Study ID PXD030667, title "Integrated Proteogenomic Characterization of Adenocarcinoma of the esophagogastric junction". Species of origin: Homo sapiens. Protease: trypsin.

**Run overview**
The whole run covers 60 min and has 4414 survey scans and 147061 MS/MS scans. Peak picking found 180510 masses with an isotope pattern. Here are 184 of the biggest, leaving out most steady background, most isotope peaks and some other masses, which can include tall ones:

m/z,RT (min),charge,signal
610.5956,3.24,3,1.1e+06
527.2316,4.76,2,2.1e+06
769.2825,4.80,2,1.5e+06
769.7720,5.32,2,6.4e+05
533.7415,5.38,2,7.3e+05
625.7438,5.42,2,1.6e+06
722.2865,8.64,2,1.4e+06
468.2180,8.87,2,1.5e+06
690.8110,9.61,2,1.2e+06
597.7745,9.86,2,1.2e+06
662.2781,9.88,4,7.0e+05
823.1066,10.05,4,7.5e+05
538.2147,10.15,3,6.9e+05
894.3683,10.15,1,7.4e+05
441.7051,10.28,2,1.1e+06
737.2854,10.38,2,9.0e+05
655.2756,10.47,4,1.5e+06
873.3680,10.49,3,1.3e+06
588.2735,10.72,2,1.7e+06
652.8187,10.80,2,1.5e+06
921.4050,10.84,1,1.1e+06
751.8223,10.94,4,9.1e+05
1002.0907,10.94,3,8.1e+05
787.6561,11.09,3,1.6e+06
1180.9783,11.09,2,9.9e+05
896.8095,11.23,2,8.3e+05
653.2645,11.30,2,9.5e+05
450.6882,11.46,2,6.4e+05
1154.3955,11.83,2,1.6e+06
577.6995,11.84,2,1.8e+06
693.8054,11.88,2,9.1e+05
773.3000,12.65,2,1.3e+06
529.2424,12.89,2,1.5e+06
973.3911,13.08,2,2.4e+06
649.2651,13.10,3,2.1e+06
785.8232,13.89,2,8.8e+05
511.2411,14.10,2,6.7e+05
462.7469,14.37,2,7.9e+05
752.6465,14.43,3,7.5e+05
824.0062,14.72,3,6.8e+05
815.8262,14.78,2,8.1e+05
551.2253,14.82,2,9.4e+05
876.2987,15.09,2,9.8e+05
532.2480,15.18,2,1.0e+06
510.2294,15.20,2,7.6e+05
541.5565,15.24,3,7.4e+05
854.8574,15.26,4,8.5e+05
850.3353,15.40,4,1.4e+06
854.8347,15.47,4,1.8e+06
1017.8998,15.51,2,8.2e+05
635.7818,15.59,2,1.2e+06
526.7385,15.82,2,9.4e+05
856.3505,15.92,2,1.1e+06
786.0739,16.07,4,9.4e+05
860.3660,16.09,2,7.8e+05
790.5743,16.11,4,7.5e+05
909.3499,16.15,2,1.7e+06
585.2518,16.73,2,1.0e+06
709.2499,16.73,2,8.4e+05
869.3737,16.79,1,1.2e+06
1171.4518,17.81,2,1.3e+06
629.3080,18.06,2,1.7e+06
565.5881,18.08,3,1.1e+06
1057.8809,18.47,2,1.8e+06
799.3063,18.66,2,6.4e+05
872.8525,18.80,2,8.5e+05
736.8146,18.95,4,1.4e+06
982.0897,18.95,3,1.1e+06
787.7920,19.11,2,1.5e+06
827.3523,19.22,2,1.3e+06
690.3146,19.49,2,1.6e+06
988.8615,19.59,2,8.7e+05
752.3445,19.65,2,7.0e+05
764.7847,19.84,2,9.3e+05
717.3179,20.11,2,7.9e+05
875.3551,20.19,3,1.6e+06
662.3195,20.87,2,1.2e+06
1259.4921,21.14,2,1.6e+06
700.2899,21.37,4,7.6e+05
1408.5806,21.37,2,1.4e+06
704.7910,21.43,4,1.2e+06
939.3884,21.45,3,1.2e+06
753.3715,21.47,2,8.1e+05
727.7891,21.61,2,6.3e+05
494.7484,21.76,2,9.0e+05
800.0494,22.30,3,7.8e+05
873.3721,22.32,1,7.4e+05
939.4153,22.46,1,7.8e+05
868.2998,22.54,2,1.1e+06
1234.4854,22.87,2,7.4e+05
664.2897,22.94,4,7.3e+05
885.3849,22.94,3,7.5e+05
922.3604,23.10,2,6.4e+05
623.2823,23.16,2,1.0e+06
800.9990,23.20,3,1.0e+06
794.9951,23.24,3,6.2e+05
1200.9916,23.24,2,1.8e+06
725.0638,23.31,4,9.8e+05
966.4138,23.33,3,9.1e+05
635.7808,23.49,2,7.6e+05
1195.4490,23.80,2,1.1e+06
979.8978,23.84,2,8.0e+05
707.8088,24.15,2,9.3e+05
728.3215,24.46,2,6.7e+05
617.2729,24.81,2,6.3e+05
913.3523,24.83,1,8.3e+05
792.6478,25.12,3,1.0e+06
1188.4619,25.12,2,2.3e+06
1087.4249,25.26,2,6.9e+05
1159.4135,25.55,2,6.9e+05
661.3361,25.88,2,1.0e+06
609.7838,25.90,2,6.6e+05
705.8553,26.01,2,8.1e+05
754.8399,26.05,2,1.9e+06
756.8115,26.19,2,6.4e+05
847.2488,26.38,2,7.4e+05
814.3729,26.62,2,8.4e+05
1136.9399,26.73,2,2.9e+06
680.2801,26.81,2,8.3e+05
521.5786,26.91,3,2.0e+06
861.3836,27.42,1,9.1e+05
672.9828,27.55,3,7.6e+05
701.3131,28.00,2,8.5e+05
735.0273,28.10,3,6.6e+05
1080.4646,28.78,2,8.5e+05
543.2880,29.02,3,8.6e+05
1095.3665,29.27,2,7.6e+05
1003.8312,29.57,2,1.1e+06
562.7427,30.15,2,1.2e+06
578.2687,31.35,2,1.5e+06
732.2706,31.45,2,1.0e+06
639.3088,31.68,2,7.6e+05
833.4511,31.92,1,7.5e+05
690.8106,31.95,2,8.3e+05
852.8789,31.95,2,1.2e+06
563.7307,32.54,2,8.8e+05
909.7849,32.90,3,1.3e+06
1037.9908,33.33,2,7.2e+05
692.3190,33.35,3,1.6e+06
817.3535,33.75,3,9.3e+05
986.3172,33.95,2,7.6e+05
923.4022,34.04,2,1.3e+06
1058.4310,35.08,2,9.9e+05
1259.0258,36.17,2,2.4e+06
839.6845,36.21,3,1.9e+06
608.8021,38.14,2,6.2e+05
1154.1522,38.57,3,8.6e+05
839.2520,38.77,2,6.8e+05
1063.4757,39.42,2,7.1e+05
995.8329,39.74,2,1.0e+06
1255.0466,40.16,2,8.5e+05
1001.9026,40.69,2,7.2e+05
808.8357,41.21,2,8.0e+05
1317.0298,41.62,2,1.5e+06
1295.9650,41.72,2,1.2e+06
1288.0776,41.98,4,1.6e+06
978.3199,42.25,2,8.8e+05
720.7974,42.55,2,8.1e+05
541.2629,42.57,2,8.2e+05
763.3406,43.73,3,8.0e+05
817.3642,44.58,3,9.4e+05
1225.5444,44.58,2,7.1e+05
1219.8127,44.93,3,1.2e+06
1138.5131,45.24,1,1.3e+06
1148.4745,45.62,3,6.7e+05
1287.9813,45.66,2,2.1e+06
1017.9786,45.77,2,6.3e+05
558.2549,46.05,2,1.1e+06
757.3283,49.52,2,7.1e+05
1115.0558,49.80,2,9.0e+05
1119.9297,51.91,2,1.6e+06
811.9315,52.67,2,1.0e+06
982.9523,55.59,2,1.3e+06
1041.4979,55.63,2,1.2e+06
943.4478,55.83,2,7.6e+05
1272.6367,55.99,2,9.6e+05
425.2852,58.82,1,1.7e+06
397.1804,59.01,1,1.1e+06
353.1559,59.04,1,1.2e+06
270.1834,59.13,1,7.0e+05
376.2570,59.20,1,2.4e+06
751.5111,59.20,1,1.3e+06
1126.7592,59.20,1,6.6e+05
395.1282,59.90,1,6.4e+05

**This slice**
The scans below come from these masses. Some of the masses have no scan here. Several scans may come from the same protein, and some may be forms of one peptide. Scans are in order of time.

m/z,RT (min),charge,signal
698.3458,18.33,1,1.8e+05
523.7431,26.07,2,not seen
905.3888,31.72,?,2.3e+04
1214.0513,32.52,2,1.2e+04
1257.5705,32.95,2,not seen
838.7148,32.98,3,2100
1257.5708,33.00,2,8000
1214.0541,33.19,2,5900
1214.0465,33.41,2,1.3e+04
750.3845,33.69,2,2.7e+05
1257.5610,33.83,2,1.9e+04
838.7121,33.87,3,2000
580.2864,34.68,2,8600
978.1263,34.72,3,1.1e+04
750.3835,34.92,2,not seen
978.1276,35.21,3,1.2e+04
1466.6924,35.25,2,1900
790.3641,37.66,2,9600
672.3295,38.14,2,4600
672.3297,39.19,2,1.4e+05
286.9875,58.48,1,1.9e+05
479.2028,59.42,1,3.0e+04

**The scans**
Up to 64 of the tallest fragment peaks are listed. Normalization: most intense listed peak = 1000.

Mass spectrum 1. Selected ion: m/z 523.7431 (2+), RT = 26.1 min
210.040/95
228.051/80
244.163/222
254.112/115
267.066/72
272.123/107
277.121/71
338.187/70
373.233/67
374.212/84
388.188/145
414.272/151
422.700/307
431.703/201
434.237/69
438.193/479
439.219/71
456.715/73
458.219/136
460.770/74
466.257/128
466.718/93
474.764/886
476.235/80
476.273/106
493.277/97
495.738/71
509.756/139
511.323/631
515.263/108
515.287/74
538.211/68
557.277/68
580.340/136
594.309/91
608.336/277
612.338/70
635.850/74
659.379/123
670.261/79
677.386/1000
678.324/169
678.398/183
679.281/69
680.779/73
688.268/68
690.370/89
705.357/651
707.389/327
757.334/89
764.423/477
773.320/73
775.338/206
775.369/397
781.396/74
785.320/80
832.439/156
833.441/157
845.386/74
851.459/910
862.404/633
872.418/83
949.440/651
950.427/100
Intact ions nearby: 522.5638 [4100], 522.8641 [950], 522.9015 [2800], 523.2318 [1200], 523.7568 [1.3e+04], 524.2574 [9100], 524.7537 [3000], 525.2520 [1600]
Fragment assignments:
244.163,y2
254.112,b3-H2O
272.123,b3
388.188,y7 2+
414.272,y4
422.700,y8-H2O 2+
431.703,y8 2+
438.193,b5-H3PO4
466.718,y9-NH3 2+
474.764,prec-H3PO4 2+
511.323,y5
580.340,y6-H3PO4
677.386,y7-H3PO4
678.324,y6
705.357,b8-H3PO4
764.423,y8-H3PO4
775.369,y7
785.320,b8-H2O
845.386,y8-NH3
851.459,y9-H3PO4
862.404,y8
949.440,y9
Potential peptides:
1. PSSPS[Phospho]PGLPK - 99%
Source protein: Transforming growth factor beta-1-induced transcript 1 protein (TGFB1I1, O43294)

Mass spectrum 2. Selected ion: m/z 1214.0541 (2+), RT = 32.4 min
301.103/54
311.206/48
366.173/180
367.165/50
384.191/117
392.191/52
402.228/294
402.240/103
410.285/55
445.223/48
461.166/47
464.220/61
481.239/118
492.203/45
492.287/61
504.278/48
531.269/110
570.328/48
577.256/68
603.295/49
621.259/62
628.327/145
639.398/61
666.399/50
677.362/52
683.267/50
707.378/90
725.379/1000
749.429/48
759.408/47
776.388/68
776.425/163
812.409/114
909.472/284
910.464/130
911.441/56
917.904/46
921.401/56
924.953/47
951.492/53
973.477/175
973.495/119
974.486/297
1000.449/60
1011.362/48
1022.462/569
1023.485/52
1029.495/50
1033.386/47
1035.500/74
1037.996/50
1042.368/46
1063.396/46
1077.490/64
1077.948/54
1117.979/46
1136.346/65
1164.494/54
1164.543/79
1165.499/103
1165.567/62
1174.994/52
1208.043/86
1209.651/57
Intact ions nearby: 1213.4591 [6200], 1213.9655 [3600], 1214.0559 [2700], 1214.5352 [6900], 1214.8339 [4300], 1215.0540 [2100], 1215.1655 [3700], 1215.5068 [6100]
Fragment assignments:
366.173,b4-H2O
367.165,b4-NH3
384.191,b4
402.240,y4
464.220,b5-NH3
481.239,b5
531.269,y5
628.327,y6
677.362,b7
707.378,y7-H2O
725.379,y7
759.408,b8-NH3
776.425,b8
812.409,y8
909.472,y9
924.953,y19-H3PO4 2+
973.477,y20-H3PO4 2+
1022.462,y20 2+
1035.500,y11-H3PO4
1077.490,y21-H2O 2+
1164.543,y12-H3PO4
1165.567,b12
Potential peptides:
1. GPTQPPVVSSTNEGS[Phospho]PSPPEPTGK - 95%
Source protein: Transforming growth factor beta-1-induced transcript 1 protein (TGFB1I1, O43294)

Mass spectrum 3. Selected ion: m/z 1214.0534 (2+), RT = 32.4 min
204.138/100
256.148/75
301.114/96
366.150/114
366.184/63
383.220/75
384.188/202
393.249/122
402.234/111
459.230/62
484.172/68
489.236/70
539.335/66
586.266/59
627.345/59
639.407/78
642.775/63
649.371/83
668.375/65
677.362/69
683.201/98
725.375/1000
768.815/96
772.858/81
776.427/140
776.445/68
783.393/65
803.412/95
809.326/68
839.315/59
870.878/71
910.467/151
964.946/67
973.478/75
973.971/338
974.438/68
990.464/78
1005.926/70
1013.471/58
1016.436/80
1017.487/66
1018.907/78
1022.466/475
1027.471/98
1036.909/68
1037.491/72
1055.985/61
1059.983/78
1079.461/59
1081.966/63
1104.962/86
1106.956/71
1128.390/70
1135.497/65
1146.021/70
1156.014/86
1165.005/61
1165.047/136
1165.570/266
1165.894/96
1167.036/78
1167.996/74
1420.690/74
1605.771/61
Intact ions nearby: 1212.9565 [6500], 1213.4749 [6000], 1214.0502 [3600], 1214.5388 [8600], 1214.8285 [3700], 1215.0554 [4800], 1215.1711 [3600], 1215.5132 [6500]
Fragment assignments:
204.138,y2
301.114,int NEG
366.184,b4-H2O
384.188,b4
393.249,int PPVV
402.234,y4
677.362,b7
725.375,y7
776.427,b8
964.946,y19-H2O 2+
973.478,y20-H3PO4 2+
1013.471,y20-H2O 2+
1022.466,y20 2+
1037.491,y21-H3PO4 2+
1165.570,b12
1420.690,b15-H2O
Potential peptides:
1. GPTQPPVVSSTNEGSPS[Phospho]PPEPTGK - 45%
2. GPTQPPVVSSTNEGS[Phospho]PSPPEPTGK - 40%
3. another sequence or form - 15%
The doubt is over which residue is modified.
Source protein: Transforming growth factor beta-1-induced transcript 1 protein (TGFB1I1, O43294)

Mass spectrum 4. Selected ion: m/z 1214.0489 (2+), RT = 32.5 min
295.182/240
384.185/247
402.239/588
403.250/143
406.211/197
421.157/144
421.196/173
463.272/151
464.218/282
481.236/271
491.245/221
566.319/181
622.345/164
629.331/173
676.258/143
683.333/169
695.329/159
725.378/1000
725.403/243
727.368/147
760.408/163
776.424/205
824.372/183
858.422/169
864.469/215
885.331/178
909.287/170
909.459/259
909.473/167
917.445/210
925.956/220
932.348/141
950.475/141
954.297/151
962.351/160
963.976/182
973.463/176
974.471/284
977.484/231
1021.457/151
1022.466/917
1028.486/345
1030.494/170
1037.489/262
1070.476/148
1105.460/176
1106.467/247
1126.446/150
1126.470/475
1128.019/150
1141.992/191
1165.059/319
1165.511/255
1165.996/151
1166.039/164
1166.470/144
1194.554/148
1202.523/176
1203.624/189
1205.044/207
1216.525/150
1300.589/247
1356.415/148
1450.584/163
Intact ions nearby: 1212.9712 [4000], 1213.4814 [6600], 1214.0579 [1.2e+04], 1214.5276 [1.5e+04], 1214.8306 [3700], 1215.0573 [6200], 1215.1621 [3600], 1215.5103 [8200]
Same precursor as scan 2 and at about the same time. Recurring here: scan 2's b4, b5, b8, y4, y7, y9 and y20 2+.
Fragment assignments:
384.185,b4
402.239,y4
464.218,b5-NH3
481.236,b5
725.378,y7
776.424,b8
909.473,y9
950.475,b10
973.463,y20-H3PO4 2+
1022.466,y20 2+
1037.489,y21-H3PO4 2+
1128.019,y22-H2O 2+
1165.059,prec-H3PO4 2+
1205.044,prec-H2O 2+
Potential peptides:
1. GPTQPPVVSSTNEGS[Phospho]PSPPEPTGK - 60%
2. another sequence or form - 40%
Source protein: Transforming growth factor beta-1-induced transcript 1 protein (TGFB1I1, O43294), if the peptide is right

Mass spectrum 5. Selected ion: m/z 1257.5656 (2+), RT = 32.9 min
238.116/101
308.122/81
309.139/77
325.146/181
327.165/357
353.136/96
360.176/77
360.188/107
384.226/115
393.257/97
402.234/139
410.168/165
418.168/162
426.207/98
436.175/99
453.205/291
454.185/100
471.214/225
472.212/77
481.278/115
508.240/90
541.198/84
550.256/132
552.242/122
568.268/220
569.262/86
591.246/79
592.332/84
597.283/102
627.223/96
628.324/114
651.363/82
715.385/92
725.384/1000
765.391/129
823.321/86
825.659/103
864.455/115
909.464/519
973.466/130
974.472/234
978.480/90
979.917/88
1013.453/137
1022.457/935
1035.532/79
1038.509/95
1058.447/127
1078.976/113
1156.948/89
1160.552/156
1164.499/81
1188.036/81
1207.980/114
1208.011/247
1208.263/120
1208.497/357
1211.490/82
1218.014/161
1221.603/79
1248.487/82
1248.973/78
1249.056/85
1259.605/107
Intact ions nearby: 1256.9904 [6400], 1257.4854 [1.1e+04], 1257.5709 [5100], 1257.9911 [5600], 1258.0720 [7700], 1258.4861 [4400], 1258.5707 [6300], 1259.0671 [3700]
Compared with scan 2, this peptide measures about 87.02 Da heavier. Recurring here: scan 2's y4, y6, y7, y9 and y20 2+. Moved by the same mass: scan 2's b4 to 471.214 (b5 here), b5 to 568.268 (b6 here).
Fragment assignments:
325.146,b4-H2O
327.165,int PTQ
384.226,y4-H2O
402.234,y4
453.205,b5-H2O
454.185,b5-NH3
471.214,b5
550.256,b6-H2O
568.268,b6
628.324,y6
725.384,y7
909.464,y9
973.466,y20-H3PO4 2+
978.480,y10-H3PO4
1013.453,y20-H2O 2+
1022.457,y20 2+
1058.447,y10-H2O
1249.056,prec-NH3 2+
Potential peptides:
1. SGPTQPPVVSSTNEGS[Phospho]PSPPEPTGK - 85%
2. another sequence or form - 15%
Source protein: Transforming growth factor beta-1-induced transcript 1 protein (TGFB1I1, O43294)

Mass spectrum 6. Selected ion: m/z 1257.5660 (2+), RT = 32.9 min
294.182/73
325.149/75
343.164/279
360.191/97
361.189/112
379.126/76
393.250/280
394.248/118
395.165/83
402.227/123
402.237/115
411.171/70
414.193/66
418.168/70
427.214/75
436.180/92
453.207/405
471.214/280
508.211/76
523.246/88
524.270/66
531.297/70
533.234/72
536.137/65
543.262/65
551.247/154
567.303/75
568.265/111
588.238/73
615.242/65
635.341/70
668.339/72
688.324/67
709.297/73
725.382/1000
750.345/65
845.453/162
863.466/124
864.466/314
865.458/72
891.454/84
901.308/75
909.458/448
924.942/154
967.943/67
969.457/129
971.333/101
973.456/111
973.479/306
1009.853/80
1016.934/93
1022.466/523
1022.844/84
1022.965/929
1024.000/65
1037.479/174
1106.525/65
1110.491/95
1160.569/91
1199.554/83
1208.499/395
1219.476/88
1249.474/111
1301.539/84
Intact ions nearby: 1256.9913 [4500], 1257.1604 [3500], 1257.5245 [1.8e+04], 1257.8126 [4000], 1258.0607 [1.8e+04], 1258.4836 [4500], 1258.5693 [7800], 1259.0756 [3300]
The same precursor as scan 5 and at about the same time. Shared peaks include that scan's b5, b6, y4, y7, y9 and y20 2+.
Fragment assignments:
294.182,int PPV
325.149,b4-H2O
343.164,b4
393.250,int PPVV
402.237,y4
453.207,b5-H2O
471.214,b5
551.247,b6-NH3
568.265,b6
725.382,y7
845.453,b9-H2O
863.466,b9
891.454,y9-H2O
909.458,y9
924.942,y19-H3PO4 2+
973.479,y20-H3PO4 2+
1022.466,y20 2+
1022.965,y20 2+ M+1
Potential peptides:
1. SGPTQPPVVSSTNEGS[Phospho]PSPPEPTGK - 80%
2. SGPTQPPVVSS[Phospho]TNEGSPSPPEPTGK - 5%
3. another sequence or form - 15%
The doubt is over which residue is modified.
Source protein: Transforming growth factor beta-1-induced transcript 1 protein (TGFB1I1, O43294)

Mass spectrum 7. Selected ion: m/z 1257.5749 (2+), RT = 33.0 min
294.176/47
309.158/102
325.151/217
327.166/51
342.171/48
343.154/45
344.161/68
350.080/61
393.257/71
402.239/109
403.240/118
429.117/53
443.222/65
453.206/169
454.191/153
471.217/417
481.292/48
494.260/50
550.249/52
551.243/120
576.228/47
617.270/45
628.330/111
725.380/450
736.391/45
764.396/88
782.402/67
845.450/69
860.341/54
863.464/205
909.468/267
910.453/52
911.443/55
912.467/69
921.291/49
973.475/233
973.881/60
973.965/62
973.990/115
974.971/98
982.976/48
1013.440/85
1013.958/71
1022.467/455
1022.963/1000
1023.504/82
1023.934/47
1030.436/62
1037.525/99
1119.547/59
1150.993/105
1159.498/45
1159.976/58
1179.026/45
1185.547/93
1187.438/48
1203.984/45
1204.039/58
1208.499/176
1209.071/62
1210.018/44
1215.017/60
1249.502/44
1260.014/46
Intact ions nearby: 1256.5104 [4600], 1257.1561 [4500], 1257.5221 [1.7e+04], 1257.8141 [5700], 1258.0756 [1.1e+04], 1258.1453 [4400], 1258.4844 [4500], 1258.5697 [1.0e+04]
The same precursor as scan 5 and at about the same time. The peaks in common include scan 5's b5, y4, y6, y7, y9 and y20 2+.
Fragment assignments:
309.158,int PTQ-H2O
325.151,b4-H2O
327.166,int PTQ
343.154,b4
402.239,y4
443.222,a5
453.206,b5-H2O
454.191,b5-NH3
471.217,b5
551.243,b6-NH3
628.330,y6
725.380,y7
764.396,b8
845.450,b9-H2O
863.464,b9
909.468,y9
973.475,y20-H3PO4 2+
1013.958,y20-NH3 2+
1022.467,y20 2+
1022.963,y20 2+ M+1
1037.525,b11
1185.547,y23 2+
Potential peptides:
1. SGPTQPPVVSSTNEGS[Phospho]PSPPEPTGK - 85%
2. another sequence or form - 15%
Source protein: Transforming growth factor beta-1-induced transcript 1 protein (TGFB1I1, O43294)

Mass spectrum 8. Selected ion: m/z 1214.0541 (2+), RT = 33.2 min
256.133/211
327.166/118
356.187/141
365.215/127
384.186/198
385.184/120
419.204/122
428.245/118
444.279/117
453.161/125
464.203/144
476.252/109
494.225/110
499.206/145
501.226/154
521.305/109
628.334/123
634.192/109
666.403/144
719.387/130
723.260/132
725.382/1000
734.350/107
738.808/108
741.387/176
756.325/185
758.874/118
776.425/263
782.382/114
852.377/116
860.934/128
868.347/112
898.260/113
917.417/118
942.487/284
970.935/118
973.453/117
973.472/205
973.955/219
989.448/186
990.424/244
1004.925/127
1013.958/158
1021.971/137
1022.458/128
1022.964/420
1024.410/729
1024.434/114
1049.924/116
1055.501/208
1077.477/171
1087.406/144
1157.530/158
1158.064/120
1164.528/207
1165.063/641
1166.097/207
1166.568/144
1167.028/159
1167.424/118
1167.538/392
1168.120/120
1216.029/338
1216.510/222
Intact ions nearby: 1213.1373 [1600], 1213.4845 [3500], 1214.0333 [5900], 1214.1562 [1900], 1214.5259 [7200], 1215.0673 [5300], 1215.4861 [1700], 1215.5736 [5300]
Fragment assignments:
256.133,b3
327.166,int PTQ
384.186,b4
628.334,y6
725.382,y7
776.425,b8
973.472,y20-H3PO4 2+
973.955,y19 2+
989.448,y9
1013.958,y20-NH3 2+
1022.458,y20 2+
1077.477,y21-H2O 2+
1165.063,prec-H3PO4 2+
Potential peptides:
1. GPTQPPVVSSTNEGSPS[Phospho]PPEPTGK - 25%
2. GPTQPPVVSSTNEGS[Phospho]PSPPEPTGK - 10%
3. another sequence or form - 65%
The doubt is over which residue is modified.
Source protein: Transforming growth factor beta-1-induced transcript 1 protein (TGFB1I1, O43294), if the peptide is right

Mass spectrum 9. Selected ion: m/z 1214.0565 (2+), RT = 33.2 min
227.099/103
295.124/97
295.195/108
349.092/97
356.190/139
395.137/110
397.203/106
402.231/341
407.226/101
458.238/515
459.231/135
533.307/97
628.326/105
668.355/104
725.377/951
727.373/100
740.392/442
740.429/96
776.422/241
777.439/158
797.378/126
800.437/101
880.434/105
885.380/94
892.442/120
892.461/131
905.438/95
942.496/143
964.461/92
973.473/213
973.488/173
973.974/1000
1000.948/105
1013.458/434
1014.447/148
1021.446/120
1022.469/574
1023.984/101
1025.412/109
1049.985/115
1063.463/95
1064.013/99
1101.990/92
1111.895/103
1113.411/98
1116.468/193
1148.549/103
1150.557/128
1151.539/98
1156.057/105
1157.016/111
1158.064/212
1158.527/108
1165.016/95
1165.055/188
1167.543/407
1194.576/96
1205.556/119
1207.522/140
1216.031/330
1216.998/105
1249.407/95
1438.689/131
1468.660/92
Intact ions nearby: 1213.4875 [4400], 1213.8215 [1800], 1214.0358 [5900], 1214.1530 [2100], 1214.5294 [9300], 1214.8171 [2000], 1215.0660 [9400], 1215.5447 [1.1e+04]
Fragment assignments:
402.231,y4
628.326,y6
725.377,y7
776.422,b8
973.473,y20-H3PO4 2+
1013.458,y20-H2O 2+
1022.469,y20 2+
1116.468,y11-NH3
1148.549,b12-NH3
1165.055,prec-H3PO4 2+
1438.689,b15
Potential peptides:
1. GPTQPPVVSSTNEGSPS[Phospho]PPEPTGK - 35%
2. GPTQPPVVSSTNEGS[Phospho]PSPPEPTGK - 25%
3. another sequence or form - 40%
The doubt is over which residue is modified.
Source protein: Transforming growth factor beta-1-induced transcript 1 protein (TGFB1I1, O43294), if the peptide is right

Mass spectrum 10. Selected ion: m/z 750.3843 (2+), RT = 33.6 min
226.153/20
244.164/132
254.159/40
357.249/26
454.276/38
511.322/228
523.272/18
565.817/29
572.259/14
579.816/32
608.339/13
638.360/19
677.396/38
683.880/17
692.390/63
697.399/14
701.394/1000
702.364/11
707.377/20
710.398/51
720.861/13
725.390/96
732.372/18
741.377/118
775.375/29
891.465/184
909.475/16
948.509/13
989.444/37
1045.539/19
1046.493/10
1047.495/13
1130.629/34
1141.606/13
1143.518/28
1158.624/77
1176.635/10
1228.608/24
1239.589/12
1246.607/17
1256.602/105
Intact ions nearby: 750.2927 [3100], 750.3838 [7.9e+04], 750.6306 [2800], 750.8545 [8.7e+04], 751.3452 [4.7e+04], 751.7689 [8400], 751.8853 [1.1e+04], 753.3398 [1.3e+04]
Relative to scan 1, this peptide measures about 453.28 Da heavier. The peaks in common include scan 1's y2, y5 and y7. Shifted by that mass: that scan's b3 to 725.390 (b7 here).
Fragment assignments:
226.153,y2-H2O
244.164,y2
254.159,b2
357.249,y3
454.276,b4
511.322,y5
523.272,b11-H3PO4 2+
572.259,b11 2+
579.816,b12-H3PO4 2+
638.360,b6
677.396,y7-H3PO4
697.399,a7
701.394,prec-H3PO4 2+
707.377,b7-H2O
725.390,b7
741.377,prec-H2O 2+
775.375,y7
891.465,b9-H3PO4
948.509,y10-H3PO4
989.444,b9
1045.539,b11-H3PO4
1046.493,y10
1047.495,y10 M+1
1143.518,b11
1158.624,b12-H3PO4
1228.608,y12-H2O
1239.589,b12-NH3
1246.607,y12
1256.602,b12
Potential peptides:
1. RPSLPSSPS[Phospho]PGLPK - 99%
Source protein: Transforming growth factor beta-1-induced transcript 1 protein (TGFB1I1, O43294)

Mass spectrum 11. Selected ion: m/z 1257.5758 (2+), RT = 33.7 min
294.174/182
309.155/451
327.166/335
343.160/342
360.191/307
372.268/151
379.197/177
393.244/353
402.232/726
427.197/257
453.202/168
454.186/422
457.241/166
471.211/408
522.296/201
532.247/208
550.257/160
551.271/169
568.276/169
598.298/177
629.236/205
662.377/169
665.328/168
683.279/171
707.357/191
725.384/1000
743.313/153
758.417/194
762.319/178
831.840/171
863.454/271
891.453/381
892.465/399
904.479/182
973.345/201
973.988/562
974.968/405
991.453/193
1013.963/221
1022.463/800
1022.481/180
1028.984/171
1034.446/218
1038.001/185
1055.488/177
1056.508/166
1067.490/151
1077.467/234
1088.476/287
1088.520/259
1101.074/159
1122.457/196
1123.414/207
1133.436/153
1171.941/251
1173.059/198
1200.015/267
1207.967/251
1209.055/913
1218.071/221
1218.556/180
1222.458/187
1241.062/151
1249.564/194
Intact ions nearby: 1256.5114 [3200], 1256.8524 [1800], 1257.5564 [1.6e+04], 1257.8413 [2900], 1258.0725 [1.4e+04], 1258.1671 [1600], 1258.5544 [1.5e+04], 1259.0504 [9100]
Same precursor as scan 7. A modification may sit on another residue here, which would move the fragments between the two sites. The peaks in common include that scan's b4, b5, b9, y4, y7 and y20 2+.
Fragment assignments:
309.155,int PTQ-H2O
327.166,int PTQ
343.160,b4
402.232,y4
453.202,b5-H2O
454.186,b5-NH3
471.211,b5
550.257,b6-H2O
568.276,b6
665.328,b7
725.384,y7
863.454,b9
891.453,y9-H3PO4
1013.963,y20-NH3 2+
1022.463,y20 2+
Potential peptides:
1. SGPTQPPVVSSTNEGSPS[Phospho]PPEPTGK - 60%
2. another sequence or form - 40%
Source protein: Transforming growth factor beta-1-induced transcript 1 protein (TGFB1I1, O43294), if the peptide is right

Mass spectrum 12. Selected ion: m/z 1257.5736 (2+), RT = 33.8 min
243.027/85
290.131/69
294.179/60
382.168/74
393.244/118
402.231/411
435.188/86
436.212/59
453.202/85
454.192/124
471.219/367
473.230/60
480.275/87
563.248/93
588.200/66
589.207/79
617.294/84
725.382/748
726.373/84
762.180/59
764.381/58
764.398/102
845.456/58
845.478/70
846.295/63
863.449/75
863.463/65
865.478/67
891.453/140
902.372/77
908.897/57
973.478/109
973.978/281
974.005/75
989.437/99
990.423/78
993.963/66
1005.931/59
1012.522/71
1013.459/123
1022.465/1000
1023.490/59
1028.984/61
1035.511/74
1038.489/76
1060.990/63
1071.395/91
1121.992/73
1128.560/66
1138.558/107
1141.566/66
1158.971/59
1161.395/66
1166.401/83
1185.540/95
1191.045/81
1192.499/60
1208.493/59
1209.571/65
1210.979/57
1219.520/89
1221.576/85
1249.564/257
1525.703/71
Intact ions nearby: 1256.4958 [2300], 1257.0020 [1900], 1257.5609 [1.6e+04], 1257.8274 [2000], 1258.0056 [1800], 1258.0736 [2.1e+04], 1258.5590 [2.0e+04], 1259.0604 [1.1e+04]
Same precursor as scan 7. A modification may sit on another residue here, which would move the fragments between the two sites. Shared peaks include scan 7's b5, b8, b9, y4, y7, y20 2+ and y23 2+.
Fragment assignments:
294.179,int PPV
402.231,y4
453.202,b5-H2O
454.192,b5-NH3
471.219,b5
725.382,y7
764.398,b8
845.456,b9-H2O
863.463,b9
891.453,y9-H3PO4
973.478,y20-H3PO4 2+
989.437,y9
1013.459,y20-H2O 2+
1022.465,y20 2+
1035.511,y11-H3PO4
1138.558,b12
1185.540,y23 2+
1525.703,b16
Potential peptides:
1. SGPTQPPVVSSTNEGSPS[Phospho]PPEPTGK - 90%
Source protein: Transforming growth factor beta-1-induced transcript 1 protein (TGFB1I1, O43294)

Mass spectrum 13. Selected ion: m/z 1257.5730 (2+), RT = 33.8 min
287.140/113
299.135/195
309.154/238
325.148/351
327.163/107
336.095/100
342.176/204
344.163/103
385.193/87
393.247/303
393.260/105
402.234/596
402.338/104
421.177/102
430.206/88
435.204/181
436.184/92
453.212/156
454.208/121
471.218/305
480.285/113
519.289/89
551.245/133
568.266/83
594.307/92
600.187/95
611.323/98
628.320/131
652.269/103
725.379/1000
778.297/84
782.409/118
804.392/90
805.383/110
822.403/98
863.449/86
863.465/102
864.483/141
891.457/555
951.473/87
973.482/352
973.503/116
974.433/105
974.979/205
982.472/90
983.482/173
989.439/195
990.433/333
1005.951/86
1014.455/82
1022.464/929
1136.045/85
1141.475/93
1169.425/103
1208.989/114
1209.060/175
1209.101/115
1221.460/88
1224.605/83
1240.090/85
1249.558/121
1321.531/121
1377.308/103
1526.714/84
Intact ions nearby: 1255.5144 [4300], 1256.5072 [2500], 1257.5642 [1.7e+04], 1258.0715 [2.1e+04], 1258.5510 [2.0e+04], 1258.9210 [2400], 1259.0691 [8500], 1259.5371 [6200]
The same precursor as scan 12 and at about the same time. The peaks in common include scan 12's b5, b9, y4, y7, y9 and y20 2+.
Fragment assignments:
309.154,int PTQ-H2O
325.148,b4-H2O
327.163,int PTQ
393.247,int PPVV
402.234,y4
453.212,b5-H2O
471.218,b5
551.245,b6-NH3
568.266,b6
628.320,y6
725.379,y7
863.465,b9
891.457,y9-H3PO4
973.482,y20-H3PO4 2+
989.439,y9
1022.464,y20 2+
Potential peptides:
1. SGPTQPPVVSSTNEGSPS[Phospho]PPEPTGK - 90%
Source protein: Transforming growth factor beta-1-induced transcript 1 protein (TGFB1I1, O43294)

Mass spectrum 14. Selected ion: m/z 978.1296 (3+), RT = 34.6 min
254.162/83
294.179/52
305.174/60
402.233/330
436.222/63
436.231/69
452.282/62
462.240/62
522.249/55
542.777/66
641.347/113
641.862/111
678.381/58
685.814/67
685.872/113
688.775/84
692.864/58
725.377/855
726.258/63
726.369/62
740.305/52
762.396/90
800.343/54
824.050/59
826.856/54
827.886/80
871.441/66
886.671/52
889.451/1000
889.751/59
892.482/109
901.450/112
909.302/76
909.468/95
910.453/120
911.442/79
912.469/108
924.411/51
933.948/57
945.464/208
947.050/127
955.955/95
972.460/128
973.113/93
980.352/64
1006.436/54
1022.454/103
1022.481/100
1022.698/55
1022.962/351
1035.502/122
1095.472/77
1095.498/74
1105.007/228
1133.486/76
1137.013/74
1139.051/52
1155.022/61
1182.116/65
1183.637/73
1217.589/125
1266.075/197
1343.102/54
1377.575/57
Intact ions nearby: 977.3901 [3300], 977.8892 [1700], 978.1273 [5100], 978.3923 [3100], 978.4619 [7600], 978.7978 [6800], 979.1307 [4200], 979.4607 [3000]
Against scan 7, this peptide measures about 418.23 Da heavier. Recurring here: scan 7's y4, y7, y9 and y20 2+. Shifted by that mass: scan 7's b5 to 889.451 (b9 here).
Fragment assignments:
294.179,int PPV
402.233,y4
436.222,b9-H2O 2+
641.347,b13 2+
725.377,y7
871.441,b9-H2O
889.451,b9
909.468,y9
945.464,prec-H3PO4 3+
972.460,prec-NH3 3+
1022.454,y20 2+
1035.502,y11-H3PO4
1095.498,b22-H2O 2+
1133.486,y11
1137.013,y22 2+
1266.075,b25 2+
Potential peptides:
1. HLPASGPTQPPVVSSTNEGS[Phospho]PSPPEPTGK - 80%
2. HLPASGPTQPPVVSSTNEGSPS[Phospho]PPEPTGK - 5%
The doubt is over which residue is modified.
Source protein: Transforming growth factor beta-1-induced transcript 1 protein (TGFB1I1, O43294)

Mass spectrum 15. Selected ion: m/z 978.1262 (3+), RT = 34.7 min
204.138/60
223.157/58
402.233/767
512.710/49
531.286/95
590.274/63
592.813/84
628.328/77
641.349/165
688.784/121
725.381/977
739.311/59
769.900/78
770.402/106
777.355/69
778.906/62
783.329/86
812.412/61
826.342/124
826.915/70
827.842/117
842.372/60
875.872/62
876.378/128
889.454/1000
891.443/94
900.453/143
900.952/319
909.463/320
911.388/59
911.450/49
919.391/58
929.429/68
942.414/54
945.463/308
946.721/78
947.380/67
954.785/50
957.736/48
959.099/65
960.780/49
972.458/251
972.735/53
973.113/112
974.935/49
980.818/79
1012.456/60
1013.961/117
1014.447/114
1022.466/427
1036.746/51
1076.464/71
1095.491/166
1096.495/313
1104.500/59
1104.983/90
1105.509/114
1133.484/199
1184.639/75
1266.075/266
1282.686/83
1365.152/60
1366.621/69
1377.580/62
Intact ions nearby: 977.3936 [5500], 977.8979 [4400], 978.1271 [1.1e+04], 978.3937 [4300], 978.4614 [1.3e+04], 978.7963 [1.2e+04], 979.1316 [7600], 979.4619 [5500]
Against scan 7, this peptide measures about 418.22 Da heavier. Recurring here: that scan's y4, y6, y7, y9 and y20 2+. Moved by the same mass: scan 7's b5 to 889.454 (b9 here).
Fragment assignments:
223.157,a2
402.233,y4
628.328,y6
641.349,b13 2+
688.784,y13 2+
725.381,y7
739.311,y14 2+
769.900,b16-H2O 2+
770.402,b16-H2O 2+ M+1
777.355,y16-H3PO4 2+
778.906,b16 2+
812.412,y8
826.342,y16 2+
826.915,b17-H2O 2+
875.872,y17 2+
876.378,y17 2+ M+1
889.454,b9
900.453,b18 2+
909.463,y9
945.463,prec-H3PO4 3+
972.458,prec-NH3 3+
1012.456,b20 2+
1013.961,y20-NH3 2+
1022.466,y20 2+
1076.464,y10
1095.491,b22-H2O 2+
1104.500,b22 2+
1133.484,y11
1266.075,b25 2+
Potential peptides:
1. HLPASGPTQPPVVSSTNEGS[Phospho]PSPPEPTGK - 98%
Source protein: Transforming growth factor beta-1-induced transcript 1 protein (TGFB1I1, O43294)

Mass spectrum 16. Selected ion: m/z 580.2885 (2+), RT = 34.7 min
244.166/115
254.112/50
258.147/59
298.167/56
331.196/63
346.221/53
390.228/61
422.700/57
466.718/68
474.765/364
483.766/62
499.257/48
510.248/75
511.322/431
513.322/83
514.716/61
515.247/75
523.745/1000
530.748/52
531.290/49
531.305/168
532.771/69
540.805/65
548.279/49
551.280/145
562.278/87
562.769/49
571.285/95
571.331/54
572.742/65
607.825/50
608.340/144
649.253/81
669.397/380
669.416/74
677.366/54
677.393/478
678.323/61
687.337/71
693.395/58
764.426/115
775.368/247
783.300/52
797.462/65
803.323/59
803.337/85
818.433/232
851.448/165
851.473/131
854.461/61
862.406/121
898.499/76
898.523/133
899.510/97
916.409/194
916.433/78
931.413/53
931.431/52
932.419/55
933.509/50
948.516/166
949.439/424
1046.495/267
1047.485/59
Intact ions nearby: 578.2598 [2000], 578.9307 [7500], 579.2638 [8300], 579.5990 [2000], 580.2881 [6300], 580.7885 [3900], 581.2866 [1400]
Relative to scan 1, the neutral mass is about 113.09 Da heavier. The peaks in common include that scan's y2, y5, y6, y7, y8 and y9.
Fragment assignments:
244.166,y2
422.700,y8-H2O 2+
466.718,y9-NH3 2+
474.765,y10-H3PO4 2+
511.322,y5
523.745,y10 2+
531.305,prec-H3PO4 2+
551.280,b6-H3PO4
571.285,prec-H2O 2+
649.253,b6
677.393,y7-H3PO4
678.323,y6
764.426,y8-H3PO4
775.368,y7
803.337,b8
818.433,b9-H3PO4
851.473,y9-H3PO4
862.406,y8
916.409,b9
931.431,y9-H2O
932.419,y9-NH3
948.516,y10-H3PO4
949.439,y9
1046.495,y10
Potential peptides:
1. LPSSPS[Phospho]PGLPK - 99%
Source protein: Transforming growth factor beta-1-induced transcript 1 protein (TGFB1I1, O43294)

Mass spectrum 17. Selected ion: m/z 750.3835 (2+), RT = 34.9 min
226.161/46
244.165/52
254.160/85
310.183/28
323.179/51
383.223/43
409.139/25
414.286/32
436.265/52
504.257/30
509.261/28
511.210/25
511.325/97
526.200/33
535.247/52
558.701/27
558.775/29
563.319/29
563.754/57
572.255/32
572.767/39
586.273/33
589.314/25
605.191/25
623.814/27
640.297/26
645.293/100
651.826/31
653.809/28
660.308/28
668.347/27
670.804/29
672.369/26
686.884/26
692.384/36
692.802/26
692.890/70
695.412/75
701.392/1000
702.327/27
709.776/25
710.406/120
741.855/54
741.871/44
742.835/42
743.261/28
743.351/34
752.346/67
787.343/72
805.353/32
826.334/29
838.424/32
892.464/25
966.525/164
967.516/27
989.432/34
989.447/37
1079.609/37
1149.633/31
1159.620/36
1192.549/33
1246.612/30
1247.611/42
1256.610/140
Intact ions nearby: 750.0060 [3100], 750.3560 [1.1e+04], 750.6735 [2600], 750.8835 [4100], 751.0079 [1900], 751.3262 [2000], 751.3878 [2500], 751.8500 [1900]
The same precursor as scan 10. A modification may sit on another residue here, which would move the fragments between the two sites. Shared peaks include scan 10's b2, b9, b11 2+, b12, y2, y5 and y12.
Fragment assignments:
244.165,y2
254.160,b2
323.179,b3-H3PO4
436.265,b4-H3PO4
511.325,y5
535.247,b10-NH3 2+
563.754,b11-NH3 2+
572.255,b11 2+
623.814,y12 2+
695.412,y7
701.392,prec-H3PO4 2+
741.871,prec-NH3 2+
787.343,b7-H2O
805.353,b7
966.525,y10
989.447,b9
1079.609,y11
1246.612,y12
1247.611,y12 M+1
1256.610,b12
Potential peptides:
1. RPS[Phospho]LPSSPSPGLPK - 99%
Source protein: Transforming growth factor beta-1-induced transcript 1 protein (TGFB1I1, O43294)

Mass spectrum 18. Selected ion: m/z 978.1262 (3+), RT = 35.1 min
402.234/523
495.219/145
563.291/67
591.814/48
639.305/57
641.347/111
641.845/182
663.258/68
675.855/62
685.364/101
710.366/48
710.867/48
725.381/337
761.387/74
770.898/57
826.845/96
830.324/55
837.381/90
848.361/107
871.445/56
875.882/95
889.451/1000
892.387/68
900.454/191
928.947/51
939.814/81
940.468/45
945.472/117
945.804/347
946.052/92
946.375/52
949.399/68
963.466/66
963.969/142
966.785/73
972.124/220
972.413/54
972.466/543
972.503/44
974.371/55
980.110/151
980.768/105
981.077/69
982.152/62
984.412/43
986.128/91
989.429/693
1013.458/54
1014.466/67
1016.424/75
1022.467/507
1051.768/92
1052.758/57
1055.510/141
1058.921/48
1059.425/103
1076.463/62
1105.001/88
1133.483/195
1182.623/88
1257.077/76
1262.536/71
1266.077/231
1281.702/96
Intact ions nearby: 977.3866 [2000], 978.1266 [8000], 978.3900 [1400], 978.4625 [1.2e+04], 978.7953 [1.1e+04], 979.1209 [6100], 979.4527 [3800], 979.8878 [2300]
Same precursor as scan 15 and at about the same time. A modification may sit on another residue here, which would move the fragments between the two sites. The peaks in common include scan 15's b18 2+, b25 2+, y4, y7, y10, y11, y17 2+ and y20 2+.
Fragment assignments:
402.234,y4
495.219,y9 2+
563.291,b6
591.814,b12 2+
641.347,b13 2+
675.855,b14-H2O 2+
725.381,y7
761.387,b8
871.445,b9-H2O
875.882,y17 2+
889.451,b9
892.387,y8
900.454,b18 2+
928.947,b19 2+
945.472,prec-H3PO4 3+
945.804,prec-H3PO4 3+ M+1
963.466,b20-H2O 2+
963.969,b20-NH3 2+
972.124,prec-H2O 3+
972.413,y9-NH3
972.466,b20 2+
989.429,y9
1013.458,y20-H2O 2+
1022.467,y20 2+
1055.510,b22-H3PO4 2+
1059.425,y10-NH3
1076.463,y10
1133.483,y11
1182.623,b12
1257.077,b25-H2O 2+
1262.536,y12
1266.077,b25 2+
1281.702,b13
Potential peptides:
1. HLPASGPTQPPVVSSTNEGSPS[Phospho]PPEPTGK - 90%
Source protein: Transforming growth factor beta-1-induced transcript 1 protein (TGFB1I1, O43294)

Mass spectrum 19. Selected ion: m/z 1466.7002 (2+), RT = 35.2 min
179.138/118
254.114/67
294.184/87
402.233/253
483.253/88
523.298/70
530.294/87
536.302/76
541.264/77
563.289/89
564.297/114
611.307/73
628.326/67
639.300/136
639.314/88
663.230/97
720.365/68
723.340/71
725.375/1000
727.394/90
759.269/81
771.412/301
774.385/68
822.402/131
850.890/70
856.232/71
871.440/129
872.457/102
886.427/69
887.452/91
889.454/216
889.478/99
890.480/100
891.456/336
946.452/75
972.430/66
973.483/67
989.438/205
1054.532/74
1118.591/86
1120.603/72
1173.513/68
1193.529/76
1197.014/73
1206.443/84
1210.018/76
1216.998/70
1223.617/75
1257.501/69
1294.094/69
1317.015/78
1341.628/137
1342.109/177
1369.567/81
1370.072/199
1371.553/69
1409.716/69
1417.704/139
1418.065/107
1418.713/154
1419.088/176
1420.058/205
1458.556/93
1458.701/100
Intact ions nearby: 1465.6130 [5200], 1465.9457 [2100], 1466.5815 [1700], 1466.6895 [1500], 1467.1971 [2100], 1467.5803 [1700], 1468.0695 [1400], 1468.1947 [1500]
The same neutral mass as scan 15, at another charge and at about the same time. A modification may sit on another residue here, which would move the fragments between the two sites. Recurring here: scan 15's b9, y4, y6 and y7.
Fragment assignments:
402.233,y4
563.289,b6
611.307,y6-NH3
628.326,y6
725.375,y7
871.440,b9-H2O
889.454,b9
891.456,y9-H3PO4
973.483,y20-H3PO4 2+
989.438,y9
1341.628,y27 2+
1417.704,prec-H3PO4 2+
Potential peptides:
1. HLPASGPTQPPVVSSTNEGSPS[Phospho]PPEPTGK - 80%
2. HLPASGPTQPPVVSSTNEGS[Phospho]PSPPEPTGK - 5%
3. another sequence or form - 15%
The doubt is over which residue is modified.
Source protein: Transforming growth factor beta-1-induced transcript 1 protein (TGFB1I1, O43294)

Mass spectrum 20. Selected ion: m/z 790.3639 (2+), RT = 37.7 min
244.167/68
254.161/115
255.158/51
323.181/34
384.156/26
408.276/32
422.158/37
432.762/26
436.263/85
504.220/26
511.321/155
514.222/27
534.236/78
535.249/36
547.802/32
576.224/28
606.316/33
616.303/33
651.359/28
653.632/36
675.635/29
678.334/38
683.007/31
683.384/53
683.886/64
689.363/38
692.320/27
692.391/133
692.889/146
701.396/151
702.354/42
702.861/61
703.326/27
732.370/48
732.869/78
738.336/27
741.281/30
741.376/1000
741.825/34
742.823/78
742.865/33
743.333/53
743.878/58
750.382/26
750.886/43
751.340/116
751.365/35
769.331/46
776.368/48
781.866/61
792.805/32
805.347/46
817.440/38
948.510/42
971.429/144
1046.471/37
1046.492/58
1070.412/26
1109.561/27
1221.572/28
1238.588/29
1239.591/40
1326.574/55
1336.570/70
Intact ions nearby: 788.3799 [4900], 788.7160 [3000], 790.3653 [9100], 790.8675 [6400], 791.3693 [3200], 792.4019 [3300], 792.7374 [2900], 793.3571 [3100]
Relative to scan 10, this peptide measures about 79.96 Da heavier. Shared peaks include that scan's b2, y2, y5 and y10. Moved by the same mass: scan 10's b4 to 534.236, b7 to 805.347, b12 to 1336.570, y12 to 1326.574.
Fragment assignments:
244.167,y2
254.161,b2
323.181,b3-H3PO4
436.263,b4-H3PO4
511.321,y5
534.236,b4
678.334,y6
741.376,prec-H3PO4 2+
781.866,prec-NH3 2+
805.347,b7
948.510,y10-H3PO4
971.429,b9-H3PO4
1046.492,y10
1238.588,b12-H3PO4
1239.591,b12-H3PO4 M+1
1326.574,y12
1336.570,b12
Potential peptides:
1. RPS[Phospho]LPSSPS[Phospho]PGLPK - 95%
Source protein: Transforming growth factor beta-1-induced transcript 1 protein (TGFB1I1, O43294)

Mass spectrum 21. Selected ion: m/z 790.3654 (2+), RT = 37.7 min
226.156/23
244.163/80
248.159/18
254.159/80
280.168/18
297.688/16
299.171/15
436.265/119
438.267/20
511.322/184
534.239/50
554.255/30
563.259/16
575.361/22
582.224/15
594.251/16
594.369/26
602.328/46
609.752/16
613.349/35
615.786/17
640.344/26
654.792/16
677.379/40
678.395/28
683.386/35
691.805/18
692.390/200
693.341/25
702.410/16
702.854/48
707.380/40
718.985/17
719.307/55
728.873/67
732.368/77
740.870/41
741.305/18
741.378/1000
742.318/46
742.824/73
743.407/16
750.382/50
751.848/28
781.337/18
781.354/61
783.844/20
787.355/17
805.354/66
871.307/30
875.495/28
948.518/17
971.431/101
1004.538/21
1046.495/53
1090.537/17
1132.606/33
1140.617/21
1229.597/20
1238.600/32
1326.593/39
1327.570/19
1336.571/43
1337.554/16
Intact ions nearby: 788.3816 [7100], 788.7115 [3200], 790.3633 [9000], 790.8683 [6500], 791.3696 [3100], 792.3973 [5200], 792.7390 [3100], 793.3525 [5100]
The same precursor as scan 20 and at about the same time. The peaks in common include that scan's b2, b4, b7, b12, y2, y5, y10 and y12.
Fragment assignments:
244.163,y2
254.159,b2
436.265,b4-H3PO4
511.322,y5
534.239,b4
563.259,b11-H3PO4 2+
654.792,y12-H2O 2+
707.380,b7-H3PO4
741.378,prec-H3PO4 2+
781.354,prec-H2O 2+
787.355,b7-H2O
805.354,b7
948.518,y10-H3PO4
971.431,b9-H3PO4
1046.495,y10
1238.600,b12-H3PO4
1326.593,y12
1336.571,b12
Potential peptides:
1. RPS[Phospho]LPSSPS[Phospho]PGLPK - 90%
Source protein: Transforming growth factor beta-1-induced transcript 1 protein (TGFB1I1, O43294)

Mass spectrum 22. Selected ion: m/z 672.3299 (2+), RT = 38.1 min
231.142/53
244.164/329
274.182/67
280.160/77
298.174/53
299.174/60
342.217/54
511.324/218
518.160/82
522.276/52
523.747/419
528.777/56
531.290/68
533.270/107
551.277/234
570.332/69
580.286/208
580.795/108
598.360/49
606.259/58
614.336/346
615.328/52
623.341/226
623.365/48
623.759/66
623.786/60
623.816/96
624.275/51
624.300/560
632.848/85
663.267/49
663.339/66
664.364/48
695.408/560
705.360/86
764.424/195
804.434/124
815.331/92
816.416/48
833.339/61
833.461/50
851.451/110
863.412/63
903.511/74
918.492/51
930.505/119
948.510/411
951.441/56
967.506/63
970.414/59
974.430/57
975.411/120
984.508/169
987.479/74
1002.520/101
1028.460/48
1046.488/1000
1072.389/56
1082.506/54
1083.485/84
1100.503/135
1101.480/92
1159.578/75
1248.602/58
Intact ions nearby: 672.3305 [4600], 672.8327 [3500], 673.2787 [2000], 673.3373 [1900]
Compared with scan 17, this peptide measures about 156.11 Da lighter. Shared peaks include that scan's y2, y5, y7 and y12 2+. Moved by the same mass: scan 17's b9 to 833.339 (b8 here), b12 to 1100.503 (b11 here).
Fragment assignments:
244.164,y2
280.160,b3-H2O
298.174,b3
511.324,y5
523.747,y10 2+
551.277,b6-H3PO4
580.286,y11 2+
598.360,y6
623.341,prec-H3PO4 2+
623.816,y12 2+
663.339,prec-H2O 2+
695.408,y7
764.424,y8-H3PO4
815.331,b8-H2O
833.339,b8
851.451,y9-H3PO4
948.510,y10-H3PO4
1002.520,b11-H3PO4
1046.488,y10
1082.506,b11-H2O
1100.503,b11
1159.578,y11
Potential peptides:
1. PSLPSS[Phospho]PSPGLPK - 90%
2. PSLPS[Phospho]SPSPGLPK - 10%
The doubt is over which residue is modified.
Source protein: Transforming growth factor beta-1-induced transcript 1 protein (TGFB1I1, O43294)

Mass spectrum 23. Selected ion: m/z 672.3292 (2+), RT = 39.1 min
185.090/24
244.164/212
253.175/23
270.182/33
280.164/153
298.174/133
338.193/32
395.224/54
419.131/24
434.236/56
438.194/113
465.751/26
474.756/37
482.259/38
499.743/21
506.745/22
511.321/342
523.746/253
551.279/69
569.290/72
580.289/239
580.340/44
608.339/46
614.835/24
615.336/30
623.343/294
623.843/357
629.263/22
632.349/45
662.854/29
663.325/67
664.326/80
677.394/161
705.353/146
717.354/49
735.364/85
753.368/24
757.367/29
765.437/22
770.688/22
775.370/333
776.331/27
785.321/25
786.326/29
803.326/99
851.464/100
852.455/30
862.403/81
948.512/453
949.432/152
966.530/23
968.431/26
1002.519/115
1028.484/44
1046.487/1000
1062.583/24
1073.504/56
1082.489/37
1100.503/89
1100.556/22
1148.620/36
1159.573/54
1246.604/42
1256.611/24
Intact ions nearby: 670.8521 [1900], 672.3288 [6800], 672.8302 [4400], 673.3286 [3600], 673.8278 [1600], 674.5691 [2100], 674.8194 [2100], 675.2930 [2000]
Same precursor as scan 22. A modification may sit on another residue here, which would move the fragments between the two sites. Recurring here: scan 22's b3, b11, y2, y5, y10, y10 2+, y11 and y11 2+.
Fragment assignments:
185.090,b2
244.164,y2
270.182,a3
280.164,b3-H2O
298.174,b3
395.224,b4
419.131,int PS[Phospho]PG
474.756,y10-H3PO4 2+
482.259,b5
511.321,y5
523.746,y10 2+
551.279,b6-H2O
569.290,b6
580.289,y11 2+
580.340,y6-H3PO4
623.343,prec-H3PO4 2+
623.843,prec-H3PO4 2+ M+1
629.263,int PS[Phospho]PGLP
663.325,prec-H2O 2+
677.394,y7-H3PO4
735.364,b8-H3PO4
757.367,y7-H2O
775.370,y7
851.464,y9-H3PO4
862.403,y8
948.512,y10-H3PO4
949.432,y9
1002.519,b11-H3PO4
1028.484,y10-H2O
1046.487,y10
1082.489,b11-H2O
1100.503,b11
1148.620,y12-H3PO4
1159.573,y11
1246.604,y12
Potential peptides:
1. PSLPSSPS[Phospho]PGLPK - 99%
Source protein: Transforming growth factor beta-1-induced transcript 1 protein (TGFB1I1, O43294)

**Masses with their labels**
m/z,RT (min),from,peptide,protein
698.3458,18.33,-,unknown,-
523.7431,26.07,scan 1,PSSPS[Phospho]PGLPK,TGFB1I1
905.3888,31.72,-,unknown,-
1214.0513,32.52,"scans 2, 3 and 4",GPTQPPVVSSTNEGS[Phospho]PSPPEPTGK,TGFB1I1
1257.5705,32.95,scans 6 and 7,SGPTQPPVVSSTNEGS[Phospho]PSPPEPTGK,TGFB1I1
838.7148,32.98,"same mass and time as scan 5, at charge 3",SGPTQPPVVSSTNEGS[Phospho]PSPPEPTGK,TGFB1I1
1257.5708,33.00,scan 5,SGPTQPPVVSSTNEGS[Phospho]PSPPEPTGK,TGFB1I1
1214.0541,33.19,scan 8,GPTQPPVVSSTNEGSPS[Phospho]PPEPTGK (only a guess),"TGFB1I1, if the peptide is right"
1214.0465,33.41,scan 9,GPTQPPVVSSTNEGSPS[Phospho]PPEPTGK (only a guess),"TGFB1I1, if the peptide is right"
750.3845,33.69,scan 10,RPSLPSSPS[Phospho]PGLPK,TGFB1I1
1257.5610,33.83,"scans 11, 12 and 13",SGPTQPPVVSSTNEGSPS[Phospho]PPEPTGK,TGFB1I1
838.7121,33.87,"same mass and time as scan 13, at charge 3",SGPTQPPVVSSTNEGSPS[Phospho]PPEPTGK,TGFB1I1
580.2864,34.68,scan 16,LPSSPS[Phospho]PGLPK,TGFB1I1
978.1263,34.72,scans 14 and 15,HLPASGPTQPPVVSSTNEGS[Phospho]PSPPEPTGK,TGFB1I1
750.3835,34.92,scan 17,RPS[Phospho]LPSSPSPGLPK,TGFB1I1
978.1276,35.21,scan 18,HLPASGPTQPPVVSSTNEGSPS[Phospho]PPEPTGK,TGFB1I1
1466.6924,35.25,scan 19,HLPASGPTQPPVVSSTNEGSPS[Phospho]PPEPTGK (site uncertain),TGFB1I1
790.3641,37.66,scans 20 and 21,RPS[Phospho]LPSSPS[Phospho]PGLPK,TGFB1I1
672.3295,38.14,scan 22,PSLPSS[Phospho]PSPGLPK (site uncertain),TGFB1I1
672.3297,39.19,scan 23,PSLPSSPS[Phospho]PGLPK,TGFB1I1
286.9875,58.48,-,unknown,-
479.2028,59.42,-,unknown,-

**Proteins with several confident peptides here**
- Scans 1, 2, 3, 5, 6, 7, 10, 12, 13, 14, 15, 16, 17, 18, 19, 20, 21, 22 and 23: 7 peptides of Transforming growth factor beta-1-induced transcript 1 protein (TGFB1I1, O43294). These scans cover residues 135-148 and 173-201 of its 461 residues. Scans 4, 8, 9 and 11 may belong here too.